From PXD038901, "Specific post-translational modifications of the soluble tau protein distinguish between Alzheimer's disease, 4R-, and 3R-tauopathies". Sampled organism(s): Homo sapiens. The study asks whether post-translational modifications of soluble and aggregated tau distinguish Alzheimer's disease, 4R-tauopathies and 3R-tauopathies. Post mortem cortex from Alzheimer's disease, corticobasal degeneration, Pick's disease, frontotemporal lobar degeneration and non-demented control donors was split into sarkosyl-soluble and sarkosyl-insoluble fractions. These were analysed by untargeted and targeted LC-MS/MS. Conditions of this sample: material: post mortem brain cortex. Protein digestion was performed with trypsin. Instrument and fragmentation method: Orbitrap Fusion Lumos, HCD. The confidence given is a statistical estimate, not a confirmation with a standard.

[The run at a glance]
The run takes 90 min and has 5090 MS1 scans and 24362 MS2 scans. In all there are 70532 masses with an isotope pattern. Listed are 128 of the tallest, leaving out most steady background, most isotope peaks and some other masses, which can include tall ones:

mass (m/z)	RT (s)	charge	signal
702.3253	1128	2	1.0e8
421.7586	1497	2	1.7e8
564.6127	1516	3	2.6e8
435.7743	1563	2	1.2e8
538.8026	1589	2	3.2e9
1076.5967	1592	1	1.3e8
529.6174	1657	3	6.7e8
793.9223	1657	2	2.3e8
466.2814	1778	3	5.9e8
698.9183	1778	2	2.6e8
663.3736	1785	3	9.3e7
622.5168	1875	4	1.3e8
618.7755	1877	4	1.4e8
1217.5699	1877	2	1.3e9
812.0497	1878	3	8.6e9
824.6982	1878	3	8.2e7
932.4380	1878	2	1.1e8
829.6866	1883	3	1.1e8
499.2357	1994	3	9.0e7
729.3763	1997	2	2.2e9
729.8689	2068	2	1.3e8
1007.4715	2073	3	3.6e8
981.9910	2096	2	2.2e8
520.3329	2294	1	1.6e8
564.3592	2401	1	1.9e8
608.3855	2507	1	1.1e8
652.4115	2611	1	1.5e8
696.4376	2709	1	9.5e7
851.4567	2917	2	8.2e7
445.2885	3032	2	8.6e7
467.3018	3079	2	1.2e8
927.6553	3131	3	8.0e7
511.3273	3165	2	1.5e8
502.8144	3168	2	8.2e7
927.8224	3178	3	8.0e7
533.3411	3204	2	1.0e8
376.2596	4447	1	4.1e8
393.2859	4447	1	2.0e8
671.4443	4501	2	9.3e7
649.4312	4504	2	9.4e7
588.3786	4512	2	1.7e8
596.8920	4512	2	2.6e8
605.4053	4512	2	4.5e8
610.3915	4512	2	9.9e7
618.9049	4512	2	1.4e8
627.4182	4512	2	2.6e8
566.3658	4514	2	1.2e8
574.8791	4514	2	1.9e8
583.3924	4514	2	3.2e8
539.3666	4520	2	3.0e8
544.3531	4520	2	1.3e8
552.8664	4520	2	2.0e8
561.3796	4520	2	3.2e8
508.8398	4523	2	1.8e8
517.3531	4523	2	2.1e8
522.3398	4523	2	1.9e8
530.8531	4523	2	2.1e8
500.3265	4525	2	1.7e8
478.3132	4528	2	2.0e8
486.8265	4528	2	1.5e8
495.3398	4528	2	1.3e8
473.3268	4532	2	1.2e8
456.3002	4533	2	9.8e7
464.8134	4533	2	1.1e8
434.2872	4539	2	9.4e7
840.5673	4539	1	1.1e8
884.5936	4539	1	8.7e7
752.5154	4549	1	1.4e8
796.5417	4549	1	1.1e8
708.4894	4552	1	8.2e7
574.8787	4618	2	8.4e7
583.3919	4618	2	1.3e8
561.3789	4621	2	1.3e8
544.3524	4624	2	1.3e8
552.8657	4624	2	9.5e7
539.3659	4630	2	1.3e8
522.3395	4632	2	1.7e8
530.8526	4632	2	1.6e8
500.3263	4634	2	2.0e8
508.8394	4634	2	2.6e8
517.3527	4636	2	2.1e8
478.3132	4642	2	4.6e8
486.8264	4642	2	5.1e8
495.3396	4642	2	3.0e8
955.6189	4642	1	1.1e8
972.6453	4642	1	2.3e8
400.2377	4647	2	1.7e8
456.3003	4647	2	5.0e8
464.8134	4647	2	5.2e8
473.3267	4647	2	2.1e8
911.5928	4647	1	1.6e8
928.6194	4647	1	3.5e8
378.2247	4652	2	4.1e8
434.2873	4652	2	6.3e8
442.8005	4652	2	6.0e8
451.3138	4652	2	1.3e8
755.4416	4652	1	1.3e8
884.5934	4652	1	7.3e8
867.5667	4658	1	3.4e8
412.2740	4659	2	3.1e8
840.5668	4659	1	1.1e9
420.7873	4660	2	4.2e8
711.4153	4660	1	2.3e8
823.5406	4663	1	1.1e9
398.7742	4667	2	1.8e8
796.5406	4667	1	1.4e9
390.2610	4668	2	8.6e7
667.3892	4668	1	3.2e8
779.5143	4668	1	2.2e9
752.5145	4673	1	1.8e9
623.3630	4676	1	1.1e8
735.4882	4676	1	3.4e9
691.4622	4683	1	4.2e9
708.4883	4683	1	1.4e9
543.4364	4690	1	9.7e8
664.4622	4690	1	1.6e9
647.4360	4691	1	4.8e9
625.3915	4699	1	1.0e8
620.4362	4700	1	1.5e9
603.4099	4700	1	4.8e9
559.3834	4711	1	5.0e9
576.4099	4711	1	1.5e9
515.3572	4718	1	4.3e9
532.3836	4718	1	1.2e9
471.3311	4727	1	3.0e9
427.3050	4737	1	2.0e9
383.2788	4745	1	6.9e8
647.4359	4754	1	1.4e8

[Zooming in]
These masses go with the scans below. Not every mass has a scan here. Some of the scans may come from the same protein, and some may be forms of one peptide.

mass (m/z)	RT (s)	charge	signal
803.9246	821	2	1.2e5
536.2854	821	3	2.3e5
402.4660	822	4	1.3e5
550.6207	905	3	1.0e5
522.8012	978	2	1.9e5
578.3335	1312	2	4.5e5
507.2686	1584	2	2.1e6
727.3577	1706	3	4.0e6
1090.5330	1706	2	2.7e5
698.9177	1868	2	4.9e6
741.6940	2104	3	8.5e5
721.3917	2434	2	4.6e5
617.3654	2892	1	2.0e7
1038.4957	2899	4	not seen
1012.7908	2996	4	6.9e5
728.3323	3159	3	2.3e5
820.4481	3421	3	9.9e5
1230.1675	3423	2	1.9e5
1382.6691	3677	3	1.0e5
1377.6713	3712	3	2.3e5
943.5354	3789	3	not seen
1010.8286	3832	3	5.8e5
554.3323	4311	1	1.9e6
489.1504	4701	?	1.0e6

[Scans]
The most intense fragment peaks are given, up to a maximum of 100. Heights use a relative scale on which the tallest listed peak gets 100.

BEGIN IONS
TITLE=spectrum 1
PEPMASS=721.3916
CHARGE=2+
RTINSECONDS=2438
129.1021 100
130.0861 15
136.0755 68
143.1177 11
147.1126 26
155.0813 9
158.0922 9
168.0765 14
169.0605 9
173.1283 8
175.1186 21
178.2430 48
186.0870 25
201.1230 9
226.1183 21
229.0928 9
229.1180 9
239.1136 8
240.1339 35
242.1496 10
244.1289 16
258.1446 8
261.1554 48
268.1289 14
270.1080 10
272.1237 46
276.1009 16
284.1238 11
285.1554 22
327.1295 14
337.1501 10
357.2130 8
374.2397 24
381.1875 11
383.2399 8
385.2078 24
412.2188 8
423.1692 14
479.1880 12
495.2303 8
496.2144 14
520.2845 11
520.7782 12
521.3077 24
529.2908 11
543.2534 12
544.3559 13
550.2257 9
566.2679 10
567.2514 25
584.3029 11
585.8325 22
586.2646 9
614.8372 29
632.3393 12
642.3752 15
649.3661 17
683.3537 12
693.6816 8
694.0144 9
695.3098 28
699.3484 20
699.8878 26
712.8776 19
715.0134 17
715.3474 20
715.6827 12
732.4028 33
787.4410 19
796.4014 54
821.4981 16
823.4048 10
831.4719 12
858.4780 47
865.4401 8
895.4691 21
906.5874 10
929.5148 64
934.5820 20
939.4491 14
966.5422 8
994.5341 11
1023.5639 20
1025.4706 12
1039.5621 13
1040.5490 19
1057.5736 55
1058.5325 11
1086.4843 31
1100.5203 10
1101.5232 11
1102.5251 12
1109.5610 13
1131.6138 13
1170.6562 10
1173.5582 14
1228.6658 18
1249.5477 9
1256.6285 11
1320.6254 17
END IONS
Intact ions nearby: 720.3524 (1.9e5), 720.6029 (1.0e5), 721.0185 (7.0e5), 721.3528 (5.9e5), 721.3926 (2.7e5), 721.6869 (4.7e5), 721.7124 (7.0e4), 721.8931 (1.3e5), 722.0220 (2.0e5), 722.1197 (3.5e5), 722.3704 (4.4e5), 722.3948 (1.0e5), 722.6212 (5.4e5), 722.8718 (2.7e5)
Sequences that fit:
  (carb)-DLLQAAQDKLQR [favoured, 70%]
Source protein: Laminin subunit beta-2 (LAMB2, P55268), if the peptide is right
Ion assignments: 158.09 is y1-NH3, 175.12 is y1, 244.13 is a2, 272.12 is b2, 357.21 is a3, 385.21 is b3, 520.28 is y9-H2O^2, 520.78 is y9-NH3^2, 529.29 is y9^2, 544.36 is y4, 584.30 is b5, 585.83 is y10^2, 642.38 is y11^2, 712.88 is precursor-NH3^2, 787.44 is y6, 858.48 is y7, 929.51 is y8, 1039.56 is y9-H2O, 1040.55 is y9-NH3, 1057.57 is y9, 1170.66 is y10

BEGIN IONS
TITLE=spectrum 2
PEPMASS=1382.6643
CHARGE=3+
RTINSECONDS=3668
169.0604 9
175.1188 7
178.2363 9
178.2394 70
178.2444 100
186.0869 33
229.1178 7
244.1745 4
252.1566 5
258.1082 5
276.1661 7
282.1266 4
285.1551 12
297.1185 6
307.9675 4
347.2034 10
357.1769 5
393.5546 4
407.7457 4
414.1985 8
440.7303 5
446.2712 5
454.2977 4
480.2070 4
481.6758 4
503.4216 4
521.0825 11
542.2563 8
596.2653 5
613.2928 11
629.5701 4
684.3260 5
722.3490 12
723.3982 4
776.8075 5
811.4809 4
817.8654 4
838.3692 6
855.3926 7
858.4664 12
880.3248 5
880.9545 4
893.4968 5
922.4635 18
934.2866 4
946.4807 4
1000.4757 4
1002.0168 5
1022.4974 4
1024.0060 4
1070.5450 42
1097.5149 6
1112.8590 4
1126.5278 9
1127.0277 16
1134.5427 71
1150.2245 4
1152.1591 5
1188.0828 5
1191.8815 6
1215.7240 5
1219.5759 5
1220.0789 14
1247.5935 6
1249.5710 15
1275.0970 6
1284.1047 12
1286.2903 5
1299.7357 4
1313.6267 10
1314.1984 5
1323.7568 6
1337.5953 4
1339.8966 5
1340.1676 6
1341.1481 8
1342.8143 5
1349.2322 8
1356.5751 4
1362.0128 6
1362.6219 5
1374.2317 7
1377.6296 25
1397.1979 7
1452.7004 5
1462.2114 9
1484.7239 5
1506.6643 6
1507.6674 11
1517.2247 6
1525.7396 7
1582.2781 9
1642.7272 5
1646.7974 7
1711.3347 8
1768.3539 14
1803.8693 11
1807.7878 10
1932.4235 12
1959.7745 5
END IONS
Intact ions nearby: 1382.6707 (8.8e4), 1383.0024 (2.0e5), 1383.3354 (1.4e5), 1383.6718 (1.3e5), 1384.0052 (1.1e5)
Sequences that fit:
  GQVEQANQELQELIQSVKDFLNQEGADPDSIEM(ox)VATR [secure, 99%]
Source protein: Laminin subunit beta-2 (LAMB2, P55268)
Ion assignments: 169.06 is b2-NH3, 175.12 is y1, 186.09 is b2, 258.11 is int. EGA, 276.17 is y2, 285.16 is b3, 347.20 is y3, 357.18 is int. QVE, 414.20 is b4, 446.27 is y4, 542.26 is b5, 596.27 is b6-NH3, 613.29 is b6, 722.35 is y6, 817.87 is y15^2, 838.37 is b8-NH3, 855.39 is b8, 858.47 is y8-CH4SO, 922.46 is y8, 1070.55 is y10-CH4SO, 1097.51 is b10, 1126.53 is y20^2, 1127.03 is y20^2 iso1, 1134.54 is y10, 1219.58 is y22^2, 1220.08 is y22^2 iso1, 1249.57 is y11, 1275.10 is y23-NH3^2, 1313.63 is y13-CH4SO, 1337.60 is b12-NH3, 1377.63 is y13, 1452.70 is y26-NH3^2, 1506.66 is y14, 1507.67 is y14 iso1, 1768.35 is b32-H2O^2

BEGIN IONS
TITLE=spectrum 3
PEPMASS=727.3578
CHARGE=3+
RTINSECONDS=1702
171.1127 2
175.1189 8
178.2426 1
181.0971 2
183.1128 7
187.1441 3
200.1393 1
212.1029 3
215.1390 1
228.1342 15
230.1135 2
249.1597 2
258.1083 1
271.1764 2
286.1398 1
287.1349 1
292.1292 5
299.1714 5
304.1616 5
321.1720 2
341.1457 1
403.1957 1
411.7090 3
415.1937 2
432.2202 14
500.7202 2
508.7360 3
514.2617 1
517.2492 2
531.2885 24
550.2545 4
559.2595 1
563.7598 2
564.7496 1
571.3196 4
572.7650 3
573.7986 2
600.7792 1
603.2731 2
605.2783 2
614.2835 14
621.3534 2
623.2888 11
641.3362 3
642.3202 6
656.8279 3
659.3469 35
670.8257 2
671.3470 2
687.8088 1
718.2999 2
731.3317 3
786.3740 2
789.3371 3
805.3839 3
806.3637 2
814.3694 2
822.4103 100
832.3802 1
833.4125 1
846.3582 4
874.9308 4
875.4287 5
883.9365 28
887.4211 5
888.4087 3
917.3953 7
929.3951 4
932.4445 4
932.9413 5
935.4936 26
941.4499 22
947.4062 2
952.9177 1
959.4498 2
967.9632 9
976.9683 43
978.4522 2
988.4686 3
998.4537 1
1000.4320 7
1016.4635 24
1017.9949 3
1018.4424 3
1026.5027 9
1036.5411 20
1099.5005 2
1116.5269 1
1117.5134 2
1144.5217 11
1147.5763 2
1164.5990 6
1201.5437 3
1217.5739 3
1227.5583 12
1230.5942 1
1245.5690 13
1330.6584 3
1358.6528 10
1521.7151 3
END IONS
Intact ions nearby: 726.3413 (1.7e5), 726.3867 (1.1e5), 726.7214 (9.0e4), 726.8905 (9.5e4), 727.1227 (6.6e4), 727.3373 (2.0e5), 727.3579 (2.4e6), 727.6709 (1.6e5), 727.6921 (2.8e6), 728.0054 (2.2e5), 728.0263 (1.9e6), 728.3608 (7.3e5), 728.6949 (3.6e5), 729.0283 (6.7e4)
Sequences that fit:
  GAVADTRDTEQTLYQVQER [secure, 99%]
Source protein: Laminin subunit beta-2 (LAMB2, P55268)
Ion assignments: 171.11 is int. AV, 175.12 is y1, 187.14 is int. TL-CO, 200.14 is a3, 212.10 is int. QT-H2O, 215.14 is int. TL, 228.13 is b3, 230.11 is int. QT, 258.11 is int. EQ, 271.18 is a4, 286.14 is int. VAD, 287.13 is y2-NH3, 292.13 is int. YQ, 299.17 is b4, 304.16 is y2, 321.17 is y5-H2O^2, 403.20 is y6-NH3^2, 411.71 is y6^2, 415.19 is y3-NH3, 432.22 is y3, 508.74 is b10^2, 514.26 is y4-NH3, 531.29 is y4, 563.76 is b11-H2O^2, 572.77 is b11^2, 573.80 is y9-H2O^2, 614.28 is b12-H2O^2, 623.29 is b12^2, 641.34 is y5-H2O, 642.32 is y5-NH3, 659.35 is y5, 670.83 is b13-H2O^2, 671.35 is b7, 786.37 is b8, 805.38 is y6-NH3, 822.41 is y6, 833.41 is y13^2, 874.93 is b16^2, 875.43 is y14-NH3^2, 883.94 is y14^2, 887.42 is b9, 932.44 is y15-H2O^2, 932.94 is y15-NH3^2, 935.49 is y7, 941.45 is y15^2, 967.96 is y16-H2O^2, 976.97 is y16^2, 988.47 is a10, 998.45 is b10-H2O, 1016.46 is b10, 1017.99 is y17-NH3^2, 1026.50 is y17^2, 1036.54 is y8, 1116.53 is a11, 1144.52 is b11, 1147.58 is y9-NH3, 1164.60 is y9, 1217.57 is a12, 1227.56 is b12-H2O, 1245.57 is b12, 1330.66 is a13, 1358.65 is b13, 1521.72 is b14

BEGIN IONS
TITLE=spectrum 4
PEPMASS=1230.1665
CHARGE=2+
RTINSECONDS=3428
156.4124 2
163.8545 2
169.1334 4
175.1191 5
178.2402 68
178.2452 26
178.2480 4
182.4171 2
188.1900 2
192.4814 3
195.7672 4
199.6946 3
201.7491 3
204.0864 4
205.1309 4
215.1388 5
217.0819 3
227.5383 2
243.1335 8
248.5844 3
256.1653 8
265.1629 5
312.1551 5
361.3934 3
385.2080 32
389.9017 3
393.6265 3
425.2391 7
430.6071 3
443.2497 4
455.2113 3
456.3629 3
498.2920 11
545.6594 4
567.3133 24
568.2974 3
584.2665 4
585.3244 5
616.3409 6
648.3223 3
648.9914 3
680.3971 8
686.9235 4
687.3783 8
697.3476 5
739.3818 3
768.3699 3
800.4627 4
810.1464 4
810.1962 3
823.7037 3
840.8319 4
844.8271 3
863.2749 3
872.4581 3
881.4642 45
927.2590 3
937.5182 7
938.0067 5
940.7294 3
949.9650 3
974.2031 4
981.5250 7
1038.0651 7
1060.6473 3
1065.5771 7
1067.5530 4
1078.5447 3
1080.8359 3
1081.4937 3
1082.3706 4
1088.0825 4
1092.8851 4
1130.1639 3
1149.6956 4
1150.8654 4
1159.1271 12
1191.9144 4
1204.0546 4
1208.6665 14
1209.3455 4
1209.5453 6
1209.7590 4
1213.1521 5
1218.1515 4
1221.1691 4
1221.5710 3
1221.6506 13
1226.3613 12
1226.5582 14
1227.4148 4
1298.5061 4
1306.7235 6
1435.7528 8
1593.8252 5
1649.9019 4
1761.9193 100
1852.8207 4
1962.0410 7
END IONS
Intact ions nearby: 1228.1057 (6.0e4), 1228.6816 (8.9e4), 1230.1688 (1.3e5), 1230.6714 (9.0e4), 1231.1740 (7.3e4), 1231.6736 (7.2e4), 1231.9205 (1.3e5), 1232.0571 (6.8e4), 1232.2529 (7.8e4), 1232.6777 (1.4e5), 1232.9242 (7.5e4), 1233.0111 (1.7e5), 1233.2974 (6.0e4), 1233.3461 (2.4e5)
Sequences that fit:
  (carb)-VLELSIPASAEQIQHLAGAIAER [probable, 85%]
Source protein: Laminin subunit beta-2 (LAMB2, P55268)
Ion assignments: 175.12 is y1, 215.14 is int. LE-CO, 243.13 is int. LE, 256.17 is b2, 385.21 is b3, 443.25 is int. LELS, 498.29 is b4, 567.31 is b5-H2O, 584.27 is int. PASAEQ, 585.32 is b5, 616.34 is y6, 680.40 is b6-H2O, 687.38 is y7, 800.46 is y8, 872.46 is y17-H2O^2, 881.46 is y17^2, 937.52 is y9, 938.01 is y18^2, 981.53 is y19^2, 1038.07 is y20^2, 1065.58 is y10, 1159.13 is y22^2, 1221.17 is precursor-H2O^2, 1221.65 is precursor-NH3^2, 1306.72 is y12, 1435.75 is y13, 1593.83 is y15, 1761.92 is y17, 1962.04 is y19

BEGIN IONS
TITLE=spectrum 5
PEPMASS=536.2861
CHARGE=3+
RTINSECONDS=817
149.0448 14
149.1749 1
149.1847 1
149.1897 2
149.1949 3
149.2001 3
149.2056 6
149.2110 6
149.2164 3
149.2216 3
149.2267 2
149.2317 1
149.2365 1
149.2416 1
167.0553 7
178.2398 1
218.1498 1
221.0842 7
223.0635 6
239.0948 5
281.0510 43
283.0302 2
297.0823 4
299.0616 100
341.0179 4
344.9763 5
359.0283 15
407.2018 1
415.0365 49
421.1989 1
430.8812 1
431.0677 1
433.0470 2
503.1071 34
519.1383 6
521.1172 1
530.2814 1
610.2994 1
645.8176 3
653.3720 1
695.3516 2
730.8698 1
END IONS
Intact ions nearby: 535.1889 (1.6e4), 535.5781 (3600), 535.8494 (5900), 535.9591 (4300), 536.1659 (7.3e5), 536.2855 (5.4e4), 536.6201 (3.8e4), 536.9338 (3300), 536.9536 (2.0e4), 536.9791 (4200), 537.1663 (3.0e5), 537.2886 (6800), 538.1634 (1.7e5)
Sequences that fit:
  RGSNTTSHLHQAVAK [probable, 90%]
Source protein: Cytochrome b-c1 complex subunit 2, mitochondrial (UQCRC2, P22695)
Ion assignments: 218.15 is y2, 421.20 is b8^2, 530.28 is precursor-H2O^3, 610.30 is b11^2, 645.82 is b12^2, 653.37 is y6, 695.35 is b13^2, 730.87 is b14^2

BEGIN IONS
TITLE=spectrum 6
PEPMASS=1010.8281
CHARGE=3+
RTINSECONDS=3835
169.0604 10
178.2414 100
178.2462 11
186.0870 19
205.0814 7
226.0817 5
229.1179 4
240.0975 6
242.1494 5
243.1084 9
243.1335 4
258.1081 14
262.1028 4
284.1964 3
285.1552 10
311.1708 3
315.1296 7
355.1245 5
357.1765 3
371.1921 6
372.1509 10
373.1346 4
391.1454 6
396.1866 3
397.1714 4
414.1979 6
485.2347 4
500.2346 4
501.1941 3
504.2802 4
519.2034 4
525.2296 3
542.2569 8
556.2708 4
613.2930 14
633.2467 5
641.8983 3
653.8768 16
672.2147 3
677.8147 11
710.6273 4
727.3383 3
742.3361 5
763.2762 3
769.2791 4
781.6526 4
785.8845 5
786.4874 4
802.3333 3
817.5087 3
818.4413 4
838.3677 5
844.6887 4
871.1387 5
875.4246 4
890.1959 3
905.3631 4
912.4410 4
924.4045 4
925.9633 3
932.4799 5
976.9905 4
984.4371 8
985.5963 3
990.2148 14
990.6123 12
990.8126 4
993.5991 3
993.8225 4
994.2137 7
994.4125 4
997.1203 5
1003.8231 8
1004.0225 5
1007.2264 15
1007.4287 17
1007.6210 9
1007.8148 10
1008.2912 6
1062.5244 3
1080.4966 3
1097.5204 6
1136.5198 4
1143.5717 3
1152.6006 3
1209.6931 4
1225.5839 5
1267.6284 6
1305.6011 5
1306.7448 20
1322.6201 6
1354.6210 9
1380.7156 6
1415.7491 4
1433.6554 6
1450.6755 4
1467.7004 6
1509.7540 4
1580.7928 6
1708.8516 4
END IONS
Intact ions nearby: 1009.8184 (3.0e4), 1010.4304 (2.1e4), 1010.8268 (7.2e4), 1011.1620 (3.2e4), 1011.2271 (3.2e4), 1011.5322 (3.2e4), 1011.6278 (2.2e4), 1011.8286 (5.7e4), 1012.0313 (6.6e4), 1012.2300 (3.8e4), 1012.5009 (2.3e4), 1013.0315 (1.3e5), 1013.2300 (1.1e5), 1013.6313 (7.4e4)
Compared with scan 2, this peptide measures about 1115.51 Da lighter. Shared peaks include that scan's b2, b3, b4, b5, b6 and b10. Shifted by that mass: scan 2's y14 to 391.15 (y4 here).
Sequences that fit:
  GQVEQANQELQELIQSVKDFLNQEGAD [secure, 99%]
Source protein: Laminin subunit beta-2 (LAMB2, P55268)
Ion assignments: 169.06 is b2-NH3, 186.09 is b2, 205.08 is y2, 240.10 is int. EGA-H2O, 258.11 is int. EGA, 262.10 is y3, 285.16 is b3, 315.13 is int. QEG, 357.18 is int. QVE, 371.19 is int. QEL, 372.15 is int. NQE, 373.13 is y4-H2O, 391.15 is y4, 396.19 is b4-H2O, 397.17 is b4-NH3, 414.20 is b4, 485.23 is int. QVEQ, 500.23 is int. ELQE, 501.19 is y5-H2O, 504.28 is int. KDFL, 519.20 is y5, 525.23 is b5-NH3, 542.26 is b5, 613.29 is b6, 633.25 is y6, 727.34 is b7, 838.37 is b8-NH3, 984.44 is b9, 1080.50 is b10-NH3, 1097.52 is b10, 1136.52 is y10, 1143.57 is y20-H2O^2, 1225.58 is b11, 1305.60 is y12-NH3, 1322.62 is y12, 1354.62 is b12, 1433.66 is y13-NH3, 1450.68 is y13, 1467.70 is b13, 1580.79 is b14, 1708.85 is b15

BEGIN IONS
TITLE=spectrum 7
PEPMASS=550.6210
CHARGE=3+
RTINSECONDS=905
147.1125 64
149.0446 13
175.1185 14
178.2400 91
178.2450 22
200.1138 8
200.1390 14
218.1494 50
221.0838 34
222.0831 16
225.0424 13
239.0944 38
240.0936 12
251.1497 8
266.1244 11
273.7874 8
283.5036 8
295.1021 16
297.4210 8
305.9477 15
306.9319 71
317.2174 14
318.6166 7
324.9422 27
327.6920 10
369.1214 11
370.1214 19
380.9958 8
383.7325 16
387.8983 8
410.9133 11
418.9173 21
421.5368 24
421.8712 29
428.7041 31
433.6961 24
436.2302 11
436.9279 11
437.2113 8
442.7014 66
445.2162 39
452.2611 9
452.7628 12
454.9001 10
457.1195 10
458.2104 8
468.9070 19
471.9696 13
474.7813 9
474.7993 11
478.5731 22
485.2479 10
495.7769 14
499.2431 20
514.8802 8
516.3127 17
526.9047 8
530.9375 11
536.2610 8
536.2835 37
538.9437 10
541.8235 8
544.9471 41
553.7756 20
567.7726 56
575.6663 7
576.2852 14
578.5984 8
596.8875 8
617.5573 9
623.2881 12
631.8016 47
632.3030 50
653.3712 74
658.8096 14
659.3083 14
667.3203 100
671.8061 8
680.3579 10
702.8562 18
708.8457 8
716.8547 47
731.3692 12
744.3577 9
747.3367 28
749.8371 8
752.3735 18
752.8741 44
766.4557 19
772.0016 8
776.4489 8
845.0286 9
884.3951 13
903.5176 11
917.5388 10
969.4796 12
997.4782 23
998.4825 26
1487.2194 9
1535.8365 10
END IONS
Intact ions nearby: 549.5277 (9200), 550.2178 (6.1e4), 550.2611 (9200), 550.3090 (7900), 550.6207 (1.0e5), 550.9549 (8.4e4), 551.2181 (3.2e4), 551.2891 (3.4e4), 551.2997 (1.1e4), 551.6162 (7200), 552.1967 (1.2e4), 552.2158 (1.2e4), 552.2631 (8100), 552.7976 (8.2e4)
Against scan 5, the neutral mass is about 43.00 Da heavier. Shared peaks include that scan's y2 and y6. Shifted by that mass, divided by the ion's charge: that scan's b8^2 to 442.70, b11^2 to 631.80, b12^2 to 667.32, b13^2 to 716.85, b14^2 to 752.37.
Sequences that fit:
  (carb)-RGSNTTSHLHQAVAK [favoured, 65%]
Source protein: Cytochrome b-c1 complex subunit 2, mitochondrial (UQCRC2, P22695), if the peptide is right
Ion assignments: 147.11 is y1, 200.11 is b1, 200.14 is y2-H2O, 218.15 is y2, 317.22 is y3, 383.73 is y7^2, 433.70 is b8-H2O^2, 436.23 is y12^3, 442.70 is b8^2, 452.26 is y8^2, 458.21 is b4, 495.78 is y9^2, 499.24 is b9^2, 516.31 is y5, 544.95 is precursor-NH3^3, 567.77 is b10^2, 623.29 is b11-NH3^2, 631.80 is b11^2, 632.30 is b11^2 iso1, 653.37 is y6, 658.81 is b12-NH3^2, 659.31 is b12-NH3^2 iso1, 667.32 is b12^2, 716.85 is b13^2, 747.34 is b7, 752.37 is b14^2, 766.46 is y7, 884.40 is b8, 903.52 is y8, 969.48 is a9, 997.48 is b9, 998.48 is b9 iso1

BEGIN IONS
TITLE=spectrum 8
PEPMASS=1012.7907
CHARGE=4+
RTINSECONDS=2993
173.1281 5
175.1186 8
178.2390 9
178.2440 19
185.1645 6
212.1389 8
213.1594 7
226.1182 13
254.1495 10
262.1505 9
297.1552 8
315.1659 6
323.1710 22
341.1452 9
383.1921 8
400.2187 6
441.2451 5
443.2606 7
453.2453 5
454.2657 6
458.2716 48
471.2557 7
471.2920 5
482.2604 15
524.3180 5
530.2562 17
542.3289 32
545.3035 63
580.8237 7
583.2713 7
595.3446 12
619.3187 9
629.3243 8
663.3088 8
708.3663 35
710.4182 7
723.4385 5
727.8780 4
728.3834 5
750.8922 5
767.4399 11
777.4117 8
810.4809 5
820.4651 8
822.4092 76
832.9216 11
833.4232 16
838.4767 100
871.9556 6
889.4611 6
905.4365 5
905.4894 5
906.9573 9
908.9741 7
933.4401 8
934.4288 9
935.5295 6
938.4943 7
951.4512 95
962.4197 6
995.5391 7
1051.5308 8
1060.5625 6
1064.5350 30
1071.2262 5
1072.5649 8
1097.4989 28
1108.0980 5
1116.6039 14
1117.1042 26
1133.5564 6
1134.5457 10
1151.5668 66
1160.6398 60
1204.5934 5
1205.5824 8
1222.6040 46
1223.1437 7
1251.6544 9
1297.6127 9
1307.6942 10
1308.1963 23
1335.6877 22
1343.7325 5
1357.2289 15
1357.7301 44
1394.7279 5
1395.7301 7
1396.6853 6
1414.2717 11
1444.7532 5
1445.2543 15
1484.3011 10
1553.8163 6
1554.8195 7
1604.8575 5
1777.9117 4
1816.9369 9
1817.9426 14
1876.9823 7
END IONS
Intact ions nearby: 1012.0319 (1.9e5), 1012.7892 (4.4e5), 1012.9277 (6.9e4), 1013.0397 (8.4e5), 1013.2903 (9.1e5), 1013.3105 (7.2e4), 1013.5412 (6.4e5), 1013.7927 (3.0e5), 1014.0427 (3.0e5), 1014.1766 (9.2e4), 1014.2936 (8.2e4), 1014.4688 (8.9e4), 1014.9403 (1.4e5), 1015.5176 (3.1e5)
Sequences that fit:
  VKATAAPAGAPPQPQDLEFTKLPN(deam)GLVIASLENYSPVSR [probable, 95%]
Source protein: Cytochrome b-c1 complex subunit 2, mitochondrial (UQCRC2, P22695)
Ion assignments: 175.12 is y1, 185.16 is int. LV-CO, 213.16 is int. LV, 226.12 is int. PQ, 262.15 is y2, 297.16 is int. APAG, 315.17 is int. ATAA, 323.17 is int. PPQ, 341.15 is int. PQD, 383.19 is int. LPN(deam)G, 441.25 is y4-NH3, 454.27 is b5-NH3, 458.27 is y4, 471.29 is b5, 482.26 is int. PN(deam)GLV, 524.32 is b6-H2O, 542.33 is b6, 545.30 is y5, 580.82 is b13^2, 583.27 is int. PQDLE, 595.34 is int. PN(deam)GLVI, 663.31 is int. PPQPQD, 708.37 is y6, 710.42 is b8, 750.89 is b16^2, 767.44 is b9, 810.48 is a10, 820.47 is b10-H2O, 822.41 is y7, 838.48 is b10, 871.96 is b18^2, 908.97 is y17^2, 933.44 is y8-H2O, 934.43 is y8-NH3, 935.53 is b11, 951.45 is y8, 995.54 is b30^3, 1064.54 is y9, 1108.10 is b22-NH3^2, 1116.60 is b22^2, 1117.10 is b22^2 iso1, 1133.56 is y10-H2O, 1134.55 is y10-NH3, 1151.57 is y10, 1160.64 is b13, 1204.59 is y11-H2O, 1205.58 is y11-NH3, 1222.60 is y11, 1307.69 is b26^2, 1308.20 is b26^2 iso1, 1335.69 is y12, 1357.23 is b27^2, 1357.73 is b27^2 iso1, 1444.75 is y26^2, 1445.25 is y26^2 iso1, 1484.30 is b30-NH3^2, 1604.86 is y15, 1816.94 is y17, 1817.94 is y17 iso1

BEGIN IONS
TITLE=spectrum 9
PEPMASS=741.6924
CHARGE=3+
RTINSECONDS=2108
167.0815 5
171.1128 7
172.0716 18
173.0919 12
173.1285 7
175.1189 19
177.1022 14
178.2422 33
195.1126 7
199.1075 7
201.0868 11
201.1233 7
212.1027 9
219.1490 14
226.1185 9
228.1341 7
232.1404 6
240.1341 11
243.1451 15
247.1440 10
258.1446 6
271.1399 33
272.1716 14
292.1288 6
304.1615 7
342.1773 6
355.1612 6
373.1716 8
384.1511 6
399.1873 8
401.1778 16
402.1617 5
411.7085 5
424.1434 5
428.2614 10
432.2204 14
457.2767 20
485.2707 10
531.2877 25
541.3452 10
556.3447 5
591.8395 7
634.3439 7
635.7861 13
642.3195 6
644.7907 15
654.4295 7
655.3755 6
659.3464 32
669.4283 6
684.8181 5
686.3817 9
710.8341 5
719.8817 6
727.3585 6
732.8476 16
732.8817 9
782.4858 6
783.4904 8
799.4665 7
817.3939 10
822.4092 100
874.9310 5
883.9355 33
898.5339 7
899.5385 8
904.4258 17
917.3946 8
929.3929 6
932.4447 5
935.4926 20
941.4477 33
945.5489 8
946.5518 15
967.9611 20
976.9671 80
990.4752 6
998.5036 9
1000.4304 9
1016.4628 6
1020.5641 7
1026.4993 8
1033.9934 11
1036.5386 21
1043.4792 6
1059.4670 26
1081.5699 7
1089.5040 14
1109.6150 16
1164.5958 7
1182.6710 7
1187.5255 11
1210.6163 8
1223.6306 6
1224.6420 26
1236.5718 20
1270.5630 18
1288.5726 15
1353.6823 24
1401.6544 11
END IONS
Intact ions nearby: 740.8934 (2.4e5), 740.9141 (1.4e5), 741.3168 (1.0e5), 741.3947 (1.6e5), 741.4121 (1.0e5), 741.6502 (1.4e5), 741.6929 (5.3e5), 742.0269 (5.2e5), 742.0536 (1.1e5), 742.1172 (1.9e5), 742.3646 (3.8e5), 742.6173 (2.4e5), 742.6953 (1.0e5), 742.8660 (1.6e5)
Relative to scan 3, the neutral mass is about 43.00 Da heavier. The peaks in common include that scan's y6^2, y7, y8, y9, y14^2, y15^2, y16^2 and y17^2. Shifted by that mass: scan 3's b3 to 271.14, b4 to 342.18, b10 to 1059.47, b11 to 1187.53, b12 to 1288.57.
Sequences that fit:
  (carb)-GAVADTRDTEQTLYQVQER [favoured, 80%]
Source protein: Laminin subunit beta-2 (LAMB2, P55268), if the peptide is right
Ion assignments: 171.11 is int. AV, 172.07 is b2, 175.12 is y1, 228.13 is int. QV, 243.15 is a3, 271.14 is b3, 292.13 is int. YQ, 304.16 is y2, 342.18 is b4, 411.71 is y6^2, 432.22 is y3, 531.29 is y4, 635.79 is b12-H2O^2, 642.32 is y5-NH3, 644.79 is b12^2, 659.35 is y5, 822.41 is y6, 874.93 is y14-H2O^2, 883.94 is y14^2, 932.44 is y15-H2O^2, 935.49 is y7, 941.45 is y15^2, 967.96 is y16-H2O^2, 976.97 is y16^2, 1016.46 is b18-NH3^2, 1026.50 is y17^2, 1036.54 is y8, 1059.47 is b10, 1164.60 is y9, 1187.53 is b11, 1270.56 is b12-H2O, 1288.57 is b12, 1401.65 is b13

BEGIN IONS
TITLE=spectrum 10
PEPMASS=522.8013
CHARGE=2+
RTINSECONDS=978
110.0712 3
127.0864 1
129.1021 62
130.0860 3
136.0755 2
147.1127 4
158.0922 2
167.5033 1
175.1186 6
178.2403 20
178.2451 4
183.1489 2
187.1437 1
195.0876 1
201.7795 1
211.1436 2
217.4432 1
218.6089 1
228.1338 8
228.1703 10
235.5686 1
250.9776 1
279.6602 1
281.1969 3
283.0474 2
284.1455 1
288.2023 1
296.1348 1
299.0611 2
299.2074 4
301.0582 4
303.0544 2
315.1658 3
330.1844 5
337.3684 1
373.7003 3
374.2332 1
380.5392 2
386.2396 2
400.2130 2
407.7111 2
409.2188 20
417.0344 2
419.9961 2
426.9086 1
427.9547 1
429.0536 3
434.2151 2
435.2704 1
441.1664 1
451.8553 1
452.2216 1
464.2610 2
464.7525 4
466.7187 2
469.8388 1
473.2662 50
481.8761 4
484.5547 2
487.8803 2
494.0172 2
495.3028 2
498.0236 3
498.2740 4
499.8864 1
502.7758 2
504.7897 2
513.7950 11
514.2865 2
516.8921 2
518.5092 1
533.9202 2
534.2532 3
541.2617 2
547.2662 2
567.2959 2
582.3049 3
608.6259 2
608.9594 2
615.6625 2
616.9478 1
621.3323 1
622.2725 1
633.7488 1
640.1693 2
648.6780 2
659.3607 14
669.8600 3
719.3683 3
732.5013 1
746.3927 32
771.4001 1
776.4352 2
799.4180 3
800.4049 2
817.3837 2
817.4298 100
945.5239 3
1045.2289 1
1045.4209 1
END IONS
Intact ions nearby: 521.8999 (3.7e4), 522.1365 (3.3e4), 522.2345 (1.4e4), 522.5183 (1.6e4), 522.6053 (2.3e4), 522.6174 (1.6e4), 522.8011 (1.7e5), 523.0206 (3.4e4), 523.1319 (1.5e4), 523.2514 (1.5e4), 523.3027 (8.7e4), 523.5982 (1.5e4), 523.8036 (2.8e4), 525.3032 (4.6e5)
Sequences that fit:
  VKASHSFLR [secure, 99%]
Source protein: Beta-soluble NSF attachment protein (NAPB, Q9H115)
Ion assignments: 110.07 is imm(H), 158.09 is y1-NH3, 175.12 is y1, 211.14 is b2-NH3, 228.17 is b2, 281.20 is b3-H2O, 288.20 is y2, 296.13 is int. ASH, 299.21 is b3, 330.18 is y5^2, 373.70 is y6^2, 386.24 is b4, 400.21 is y7-H2O^2, 409.22 is y7^2, 435.27 is y3, 464.26 is y8-H2O^2, 464.75 is y8-NH3^2, 473.27 is y8^2, 513.80 is precursor-H2O^2, 514.29 is precursor-NH3^2, 659.36 is y5, 746.39 is y6, 799.42 is y7-H2O, 800.40 is y7-NH3, 817.43 is y7, 945.52 is y8

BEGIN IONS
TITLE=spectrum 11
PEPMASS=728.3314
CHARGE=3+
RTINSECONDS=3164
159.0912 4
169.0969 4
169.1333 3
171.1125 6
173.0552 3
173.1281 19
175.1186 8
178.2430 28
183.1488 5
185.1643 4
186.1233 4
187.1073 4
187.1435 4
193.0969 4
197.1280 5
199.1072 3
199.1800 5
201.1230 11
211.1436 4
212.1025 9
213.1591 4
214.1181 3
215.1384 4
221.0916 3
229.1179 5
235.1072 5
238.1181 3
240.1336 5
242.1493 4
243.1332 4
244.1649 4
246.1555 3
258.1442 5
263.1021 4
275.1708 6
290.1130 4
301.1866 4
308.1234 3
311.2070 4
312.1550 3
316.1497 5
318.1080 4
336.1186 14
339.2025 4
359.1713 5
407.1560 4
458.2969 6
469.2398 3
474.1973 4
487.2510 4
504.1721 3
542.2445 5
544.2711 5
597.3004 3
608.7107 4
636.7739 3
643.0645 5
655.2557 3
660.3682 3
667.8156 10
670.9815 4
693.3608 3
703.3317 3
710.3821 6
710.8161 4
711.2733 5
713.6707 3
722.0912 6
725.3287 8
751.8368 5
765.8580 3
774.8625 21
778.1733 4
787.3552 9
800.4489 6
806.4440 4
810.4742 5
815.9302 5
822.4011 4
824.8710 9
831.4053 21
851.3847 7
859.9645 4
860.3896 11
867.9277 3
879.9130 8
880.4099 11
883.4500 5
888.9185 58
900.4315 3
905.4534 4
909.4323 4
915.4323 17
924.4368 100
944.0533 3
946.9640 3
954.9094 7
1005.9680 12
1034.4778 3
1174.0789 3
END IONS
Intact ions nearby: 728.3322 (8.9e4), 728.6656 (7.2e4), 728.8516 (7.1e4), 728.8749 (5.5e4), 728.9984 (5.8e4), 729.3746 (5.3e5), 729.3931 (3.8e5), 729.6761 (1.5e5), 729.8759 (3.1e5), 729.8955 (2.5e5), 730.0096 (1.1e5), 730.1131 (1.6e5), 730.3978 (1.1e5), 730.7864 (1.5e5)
Sequences that fit:
  DGYADIVDVLNSPLEGPDQK and a calcium ion in place of two protons (+37.947 Da), position not fixed by the fragments [probable, 90%]
Source protein: Acyl-coenzyme A thioesterase 1 (ACOT1, Q86TX2) (or a close relative)
Ion assignments: 173.06 is b2, 183.15 is int. PL-CO, 185.16 is int. IV-CO, 193.10 is int. GY-CO, 201.12 is int. DI-CO, 211.14 is int. PL, 213.16 is int. IV, 215.14 is int. LE-CO, 221.09 is int. GY, 229.12 is int. DI, 235.11 is int. YA, 243.13 is int. LE, 258.14 is y2-NH3, 275.17 is y2, 308.12 is a3, 318.11 is b3-H2O, 336.12 is b3, 407.16 is b4, 469.24 is y4-H2O, 487.25 is y4, 504.17 is b5-H2O, 544.27 is y5, 670.98 is y18^3, 725.33 is y13^2, 765.86 is y14-H2O^2, 774.86 is y14^2, 822.40 is y15-H2O^2, 831.41 is y15^2, 879.91 is y16-H2O^2, 880.41 is y16-NH3^2, 883.45 is y8, 888.92 is y16^2, 915.43 is y17-H2O^2, 924.44 is y17^2, 1005.97 is y18^2, 1034.48 is y19^2

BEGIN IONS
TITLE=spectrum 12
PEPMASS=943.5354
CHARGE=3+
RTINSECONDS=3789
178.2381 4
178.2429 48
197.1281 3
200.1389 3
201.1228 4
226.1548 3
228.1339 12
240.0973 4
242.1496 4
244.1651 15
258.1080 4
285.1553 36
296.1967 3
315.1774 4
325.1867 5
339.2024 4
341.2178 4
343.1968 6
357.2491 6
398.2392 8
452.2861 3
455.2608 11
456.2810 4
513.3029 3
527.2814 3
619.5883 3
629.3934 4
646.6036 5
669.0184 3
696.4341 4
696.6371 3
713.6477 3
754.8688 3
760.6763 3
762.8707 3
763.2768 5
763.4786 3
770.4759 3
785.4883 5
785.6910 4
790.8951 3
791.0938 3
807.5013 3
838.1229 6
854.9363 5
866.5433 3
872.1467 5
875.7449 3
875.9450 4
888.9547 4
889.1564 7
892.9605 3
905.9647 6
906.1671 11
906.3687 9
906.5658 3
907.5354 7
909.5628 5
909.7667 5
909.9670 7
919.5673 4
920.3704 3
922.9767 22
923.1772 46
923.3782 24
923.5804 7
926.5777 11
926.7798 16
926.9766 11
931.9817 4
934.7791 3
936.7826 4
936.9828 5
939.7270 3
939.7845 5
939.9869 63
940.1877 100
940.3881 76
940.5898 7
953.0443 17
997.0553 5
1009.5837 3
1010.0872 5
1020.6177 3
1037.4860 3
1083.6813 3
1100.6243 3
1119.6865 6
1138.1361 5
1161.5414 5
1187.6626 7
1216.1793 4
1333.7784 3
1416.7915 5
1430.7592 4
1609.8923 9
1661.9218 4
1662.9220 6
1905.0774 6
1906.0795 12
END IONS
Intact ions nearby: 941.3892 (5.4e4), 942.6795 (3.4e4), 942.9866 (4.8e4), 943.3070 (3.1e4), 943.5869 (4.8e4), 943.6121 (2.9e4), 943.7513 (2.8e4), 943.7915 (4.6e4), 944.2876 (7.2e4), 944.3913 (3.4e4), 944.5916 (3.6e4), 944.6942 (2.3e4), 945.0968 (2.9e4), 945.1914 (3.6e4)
Sequences that fit:
  (carb)-ALGLGVEQLPVVFEDVVLHQATILPK [probable, 85%]
Source protein: Fatty acid synthase (FASN, P49327)
Ion assignments: 200.14 is a2, 226.15 is y2-H2O, 228.13 is b2, 244.17 is y2, 285.16 is b3, 357.25 is y3, 398.24 is b4, 455.26 is b5, 770.48 is y7, 907.54 is y8, 953.04 is y17^2, 1009.58 is y18^2, 1010.09 is y18^2 iso1, 1020.62 is y9, 1119.69 is y10, 1138.14 is y20^2, 1187.66 is y21^2, 1216.18 is y22^2, 1333.78 is y12, 1609.89 is y14, 1905.08 is y17, 1906.08 is y17 iso1

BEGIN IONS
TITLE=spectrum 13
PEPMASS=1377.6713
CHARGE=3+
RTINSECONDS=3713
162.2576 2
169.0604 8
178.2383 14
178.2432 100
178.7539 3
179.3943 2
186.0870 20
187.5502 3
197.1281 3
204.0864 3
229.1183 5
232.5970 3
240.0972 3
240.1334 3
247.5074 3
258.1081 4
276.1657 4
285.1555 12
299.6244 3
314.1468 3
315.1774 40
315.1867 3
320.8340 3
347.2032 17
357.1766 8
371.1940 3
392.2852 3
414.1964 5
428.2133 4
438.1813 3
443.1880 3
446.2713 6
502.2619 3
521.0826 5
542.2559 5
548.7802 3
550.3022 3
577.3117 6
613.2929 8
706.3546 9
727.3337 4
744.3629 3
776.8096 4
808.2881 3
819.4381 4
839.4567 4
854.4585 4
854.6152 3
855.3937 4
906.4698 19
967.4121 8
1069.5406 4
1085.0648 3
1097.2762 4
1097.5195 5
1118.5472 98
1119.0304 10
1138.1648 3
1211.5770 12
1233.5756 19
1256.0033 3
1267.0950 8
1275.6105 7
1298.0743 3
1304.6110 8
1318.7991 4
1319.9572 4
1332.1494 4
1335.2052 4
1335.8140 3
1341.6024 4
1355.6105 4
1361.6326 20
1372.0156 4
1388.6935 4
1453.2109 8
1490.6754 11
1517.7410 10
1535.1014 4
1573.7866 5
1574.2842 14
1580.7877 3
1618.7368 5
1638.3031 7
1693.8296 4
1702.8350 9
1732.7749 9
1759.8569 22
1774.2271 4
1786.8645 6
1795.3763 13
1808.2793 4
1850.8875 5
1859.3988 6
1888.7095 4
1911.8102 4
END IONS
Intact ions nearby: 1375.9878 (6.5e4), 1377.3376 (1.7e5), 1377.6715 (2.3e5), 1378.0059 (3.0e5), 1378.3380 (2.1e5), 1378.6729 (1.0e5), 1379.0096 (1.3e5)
Relative to scan 2, the neutral mass is about 14.98 Da lighter. Recurring here: that scan's b4, b5, b6, b8, b10, y2, y3 and y4.
Sequences that fit:
  GQVEQANQELQ(deam)ELIQSVKDFLNQEGADPDSIEMVATR [favoured, 70%]
  GQVEQANQELQELIQSVKDFLNQEGADPDSIEMVATR at M+1 [outside chance, 20%]
A deamidated peptide is hard to tell from a heavier isotope of the unmodified one.
Source protein: Laminin subunit beta-2 (LAMB2, P55268)
Ion assignments (first sequence): 169.06 is b2-NH3, 186.09 is b2, 229.12 is int. VE, 240.10 is int. EQ-H2O, 258.11 is int. EQ, 276.17 is y2, 285.16 is b3, 314.15 is int. QAN, 347.20 is y3, 357.18 is int. QVE, 371.19 is int. QEL, 414.20 is b4, 428.21 is int. VEQA, 443.19 is int. EQAN, 446.27 is y4, 542.26 is b5, 577.31 is y5, 613.29 is b6, 706.35 is y6, 727.33 is b7, 819.44 is y7, 855.39 is b8, 906.47 is y8, 967.41 is b9-NH3, 1097.52 is b10, 1118.55 is y10, 1211.58 is y22^2, 1233.58 is y11, 1267.10 is y23-NH3^2, 1275.61 is y23^2, 1304.61 is y12, 1332.15 is y24^2, 1355.61 is b12, 1361.63 is y13, 1388.69 is y25^2, 1453.21 is y26^2, 1490.68 is y14, 1517.74 is y27^2, 1574.28 is y28^2, 1618.74 is y15, 1693.83 is y30-H2O^2, 1702.84 is y30^2, 1732.77 is y16, 1759.86 is y31^2, 1786.86 is y32-NH3^2, 1795.38 is y32^2, 1850.89 is y33-NH3^2, 1859.40 is y33^2

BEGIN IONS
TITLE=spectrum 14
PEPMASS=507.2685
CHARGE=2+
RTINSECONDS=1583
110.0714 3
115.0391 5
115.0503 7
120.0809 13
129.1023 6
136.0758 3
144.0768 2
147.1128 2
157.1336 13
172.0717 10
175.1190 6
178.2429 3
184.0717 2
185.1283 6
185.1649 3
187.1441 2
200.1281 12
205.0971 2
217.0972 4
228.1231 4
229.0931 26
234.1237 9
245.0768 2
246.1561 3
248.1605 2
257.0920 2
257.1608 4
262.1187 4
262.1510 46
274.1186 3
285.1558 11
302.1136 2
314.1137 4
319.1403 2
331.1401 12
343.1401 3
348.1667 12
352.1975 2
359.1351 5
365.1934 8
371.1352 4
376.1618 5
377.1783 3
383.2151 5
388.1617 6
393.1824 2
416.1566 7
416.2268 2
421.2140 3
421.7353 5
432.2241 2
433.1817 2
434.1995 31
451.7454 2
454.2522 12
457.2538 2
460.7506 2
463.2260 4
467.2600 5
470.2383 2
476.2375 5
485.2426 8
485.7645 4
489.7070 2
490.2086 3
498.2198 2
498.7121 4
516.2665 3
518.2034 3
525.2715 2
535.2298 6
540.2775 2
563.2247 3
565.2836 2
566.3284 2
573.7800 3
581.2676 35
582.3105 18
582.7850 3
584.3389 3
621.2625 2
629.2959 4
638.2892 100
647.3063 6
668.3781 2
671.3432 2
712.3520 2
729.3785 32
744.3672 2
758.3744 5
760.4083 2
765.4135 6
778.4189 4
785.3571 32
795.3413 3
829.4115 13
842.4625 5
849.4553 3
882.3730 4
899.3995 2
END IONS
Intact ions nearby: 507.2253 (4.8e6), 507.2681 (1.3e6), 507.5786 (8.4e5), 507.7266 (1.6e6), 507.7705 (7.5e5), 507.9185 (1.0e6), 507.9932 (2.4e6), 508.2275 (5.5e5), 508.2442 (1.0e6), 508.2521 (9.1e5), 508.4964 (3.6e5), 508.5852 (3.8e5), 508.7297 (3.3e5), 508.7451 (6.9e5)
Sequences that fit:
  (carb)-GALFQAHAR [favoured, 80%]
Source protein: Acyl-coenzyme A thioesterase 1 (ACOT1, Q86TX2) (or a close relative), if the peptide is right
Ion assignments: 110.07 is imm(H), 120.08 is imm(F), 144.08 is a2, 172.07 is b2, 175.12 is y1, 246.16 is y2, 257.16 is a3, 285.16 is b3, 365.19 is y6^2, 383.22 is y3, 421.74 is y7^2, 432.22 is b4, 454.25 is y4, 457.25 is y8^2, 565.28 is y5-NH3, 582.31 is y5, 712.35 is y6-NH3, 729.38 is y6, 842.46 is y7

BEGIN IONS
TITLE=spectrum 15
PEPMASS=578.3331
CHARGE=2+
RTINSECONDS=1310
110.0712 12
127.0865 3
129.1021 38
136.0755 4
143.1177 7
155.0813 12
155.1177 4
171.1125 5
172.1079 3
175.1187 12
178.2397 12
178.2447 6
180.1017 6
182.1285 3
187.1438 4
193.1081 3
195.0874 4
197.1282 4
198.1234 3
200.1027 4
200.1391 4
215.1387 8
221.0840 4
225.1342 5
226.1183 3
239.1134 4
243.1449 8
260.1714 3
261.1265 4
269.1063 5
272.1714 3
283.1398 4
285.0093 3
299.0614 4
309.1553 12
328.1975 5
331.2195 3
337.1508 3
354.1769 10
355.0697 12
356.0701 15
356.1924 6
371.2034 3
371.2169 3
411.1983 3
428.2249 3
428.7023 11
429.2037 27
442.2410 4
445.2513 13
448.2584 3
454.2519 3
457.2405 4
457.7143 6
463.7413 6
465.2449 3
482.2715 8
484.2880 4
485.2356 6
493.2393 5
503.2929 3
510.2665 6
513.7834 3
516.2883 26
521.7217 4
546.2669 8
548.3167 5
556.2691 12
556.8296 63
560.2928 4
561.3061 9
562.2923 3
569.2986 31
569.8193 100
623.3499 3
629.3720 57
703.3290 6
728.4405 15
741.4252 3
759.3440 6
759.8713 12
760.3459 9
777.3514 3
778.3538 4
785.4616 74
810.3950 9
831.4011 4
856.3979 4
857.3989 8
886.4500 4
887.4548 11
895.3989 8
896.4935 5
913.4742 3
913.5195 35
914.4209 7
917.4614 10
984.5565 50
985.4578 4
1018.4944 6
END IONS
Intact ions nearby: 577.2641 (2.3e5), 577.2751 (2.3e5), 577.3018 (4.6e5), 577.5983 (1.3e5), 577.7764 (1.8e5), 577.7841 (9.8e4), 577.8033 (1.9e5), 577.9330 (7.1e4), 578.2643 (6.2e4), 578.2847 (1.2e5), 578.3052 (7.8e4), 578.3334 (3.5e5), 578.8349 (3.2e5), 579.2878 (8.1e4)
Sequences that fit:
  (carb)-KAQGVLAAQAR [probable, 85%]
Source protein: Laminin subunit beta-2 (LAMB2, P55268)
Ion assignments: 172.11 is b1, 175.12 is y1, 200.10 is int. AQ, 225.13 is b2-H2O, 226.12 is b2-NH3, 243.14 is b2, 354.18 is b3-NH3, 356.19 is int. AQGV, 371.20 is b3, 411.20 is b4-NH3, 428.22 is b4, 445.25 is y4, 482.27 is b10-H2O^2, 510.27 is b5-NH3, 516.29 is y5, 569.82 is precursor-NH3^2, 623.35 is b6-NH3, 629.37 is y6, 728.44 is y7, 785.46 is y8, 896.49 is y9-NH3, 913.52 is y9, 984.56 is y10

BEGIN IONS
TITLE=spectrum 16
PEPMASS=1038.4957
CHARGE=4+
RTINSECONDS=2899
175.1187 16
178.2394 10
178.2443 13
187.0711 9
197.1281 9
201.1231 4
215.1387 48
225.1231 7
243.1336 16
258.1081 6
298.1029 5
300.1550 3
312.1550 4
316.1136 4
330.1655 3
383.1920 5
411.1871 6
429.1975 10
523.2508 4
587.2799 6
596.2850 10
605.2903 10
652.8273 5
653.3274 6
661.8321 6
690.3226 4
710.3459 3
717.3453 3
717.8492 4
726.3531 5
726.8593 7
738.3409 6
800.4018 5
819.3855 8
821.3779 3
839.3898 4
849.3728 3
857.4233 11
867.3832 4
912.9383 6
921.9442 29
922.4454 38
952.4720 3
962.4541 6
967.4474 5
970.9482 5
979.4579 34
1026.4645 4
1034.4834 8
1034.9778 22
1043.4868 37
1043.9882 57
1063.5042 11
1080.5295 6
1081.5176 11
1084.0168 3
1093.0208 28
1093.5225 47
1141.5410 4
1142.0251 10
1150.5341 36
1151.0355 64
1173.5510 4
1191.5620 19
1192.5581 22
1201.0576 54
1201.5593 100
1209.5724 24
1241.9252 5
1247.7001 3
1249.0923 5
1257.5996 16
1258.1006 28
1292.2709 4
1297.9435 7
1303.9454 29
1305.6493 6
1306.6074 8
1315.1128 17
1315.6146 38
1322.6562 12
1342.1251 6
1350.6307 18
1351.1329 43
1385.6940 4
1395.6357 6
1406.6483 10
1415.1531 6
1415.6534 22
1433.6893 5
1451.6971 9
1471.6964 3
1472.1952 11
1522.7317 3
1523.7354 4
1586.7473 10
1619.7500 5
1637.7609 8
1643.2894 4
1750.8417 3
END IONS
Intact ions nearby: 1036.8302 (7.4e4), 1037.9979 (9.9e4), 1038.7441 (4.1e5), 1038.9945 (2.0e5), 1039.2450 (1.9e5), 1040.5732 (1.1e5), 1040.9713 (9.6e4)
Sequences that fit:
  EIGEATEHLTQLEADLTDVQDENFNANHALSGLERDR [secure, 99%]
Source protein: Laminin subunit beta-2 (LAMB2, P55268)
Ion assignments: 175.12 is y1, 187.07 is int. GE, 201.12 is int. LS, 215.14 is a2, 225.12 is b2-H2O, 243.13 is b2, 258.11 is int. GEA, 298.10 is int. EAD-H2O, 300.16 is b3, 312.16 is int. DLT-H2O, 316.11 is int. EAD, 330.17 is int. DLT, 411.19 is b4-H2O, 429.20 is b4, 596.29 is b11-H2O^2, 605.29 is b11^2, 652.83 is b12-H2O^2, 653.33 is b12-H2O^2 iso1, 661.83 is b12^2, 717.35 is b13-H2O^2, 717.85 is b13-H2O^2 iso1, 726.35 is b13^2, 726.86 is b13^2 iso1, 800.40 is y14^2, 819.39 is b15^2, 839.39 is a8, 849.37 is b8-H2O, 857.42 is y15^2, 867.38 is b8, 912.94 is y16-H2O^2, 921.94 is y16^2, 922.45 is y16^2 iso1, 962.45 is b9-H2O, 970.95 is y17-NH3^2, 979.46 is y17^2, 1034.48 is y18-H2O^2, 1034.98 is y18-NH3^2, 1043.49 is y18^2, 1043.99 is y18^2 iso1, 1063.50 is b10-H2O, 1081.52 is b10, 1084.02 is y19-H2O^2, 1093.02 is y19^2, 1093.52 is y19^2 iso1, 1142.03 is y20-NH3^2, 1150.53 is y20^2, 1151.04 is y20^2 iso1, 1191.56 is b11-H2O, 1192.56 is b11-H2O iso1, 1201.06 is y21^2, 1201.56 is y21^2 iso1, 1209.57 is b11, 1249.09 is y22-NH3^2, 1257.60 is y22^2, 1258.10 is y22^2 iso1, 1306.61 is y23-NH3^2, 1315.11 is y23^2, 1315.61 is y23^2 iso1, 1322.66 is b12, 1342.13 is y24-NH3^2, 1350.63 is y24^2, 1351.13 is y24^2 iso1, 1406.65 is y25-NH3^2, 1415.15 is y25^2, 1433.69 is b13-H2O, 1451.70 is b13, 1471.70 is y26^2, 1522.73 is b14, 1523.74 is b14 iso1, 1619.75 is b15-H2O, 1637.76 is b15, 1750.84 is b16

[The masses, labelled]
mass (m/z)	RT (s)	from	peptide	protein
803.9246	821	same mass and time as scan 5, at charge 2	RGSNTTSHLHQAVAK	UQCRC2
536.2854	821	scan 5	RGSNTTSHLHQAVAK	UQCRC2
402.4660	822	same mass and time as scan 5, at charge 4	RGSNTTSHLHQAVAK	UQCRC2
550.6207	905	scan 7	(carb)-RGSNTTSHLHQAVAK (uncertain)	UQCRC2, if the peptide is right
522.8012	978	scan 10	VKASHSFLR	NAPB
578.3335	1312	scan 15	(carb)-KAQGVLAAQAR	LAMB2
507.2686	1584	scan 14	(carb)-GALFQAHAR (uncertain)	ACOT1 (or a close relative), if the peptide is right
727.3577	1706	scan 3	GAVADTRDTEQTLYQVQER	LAMB2
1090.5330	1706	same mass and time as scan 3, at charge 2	GAVADTRDTEQTLYQVQER	LAMB2
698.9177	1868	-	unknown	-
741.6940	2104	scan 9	(carb)-GAVADTRDTEQTLYQVQER (uncertain)	LAMB2, if the peptide is right
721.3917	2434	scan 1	(carb)-DLLQAAQDKLQR (uncertain)	LAMB2, if the peptide is right
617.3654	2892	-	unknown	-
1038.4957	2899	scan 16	EIGEATEHLTQLEADLTDVQDENFNANHALSGLERDR	LAMB2
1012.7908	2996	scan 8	VKATAAPAGAPPQPQDLEFTKLPN(deam)GLVIASLENYSPVSR	UQCRC2
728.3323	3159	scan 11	DGYADIVDVLNSPLEGPDQK, carrying a calcium ion in place of two protons (+37.947 Da) at an undetermined site	ACOT1 (or a close relative)
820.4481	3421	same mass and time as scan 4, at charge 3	(carb)-VLELSIPASAEQIQHLAGAIAER	LAMB2
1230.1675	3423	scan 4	(carb)-VLELSIPASAEQIQHLAGAIAER	LAMB2
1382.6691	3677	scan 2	GQVEQANQELQELIQSVKDFLNQEGADPDSIEM(ox)VATR	LAMB2
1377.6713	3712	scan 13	GQVEQANQELQ(deam)ELIQSVKDFLNQEGADPDSIEMVATR (uncertain)	LAMB2
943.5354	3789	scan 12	(carb)-ALGLGVEQLPVVFEDVVLHQATILPK	FASN
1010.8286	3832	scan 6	GQVEQANQELQELIQSVKDFLNQEGAD	LAMB2
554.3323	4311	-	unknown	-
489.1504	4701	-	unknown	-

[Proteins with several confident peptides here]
- Scans 2, 3, 4, 6, 13, 15 and 16: 6 peptides of Laminin subunit beta-2 (LAMB2, P55268). These scans cover residues 1268-1304, 1503-1562, 1627-1645 and 1720-1730 of its 1798 residues. Scans 1 and 9 may belong here too.
- Scans 5 and 8: 2 peptides of Cytochrome b-c1 complex subunit 2, mitochondrial (UQCRC2, P22695). These scans cover residues 22-60 and 301-315 of its 453 residues. Scan 7 may belong here too.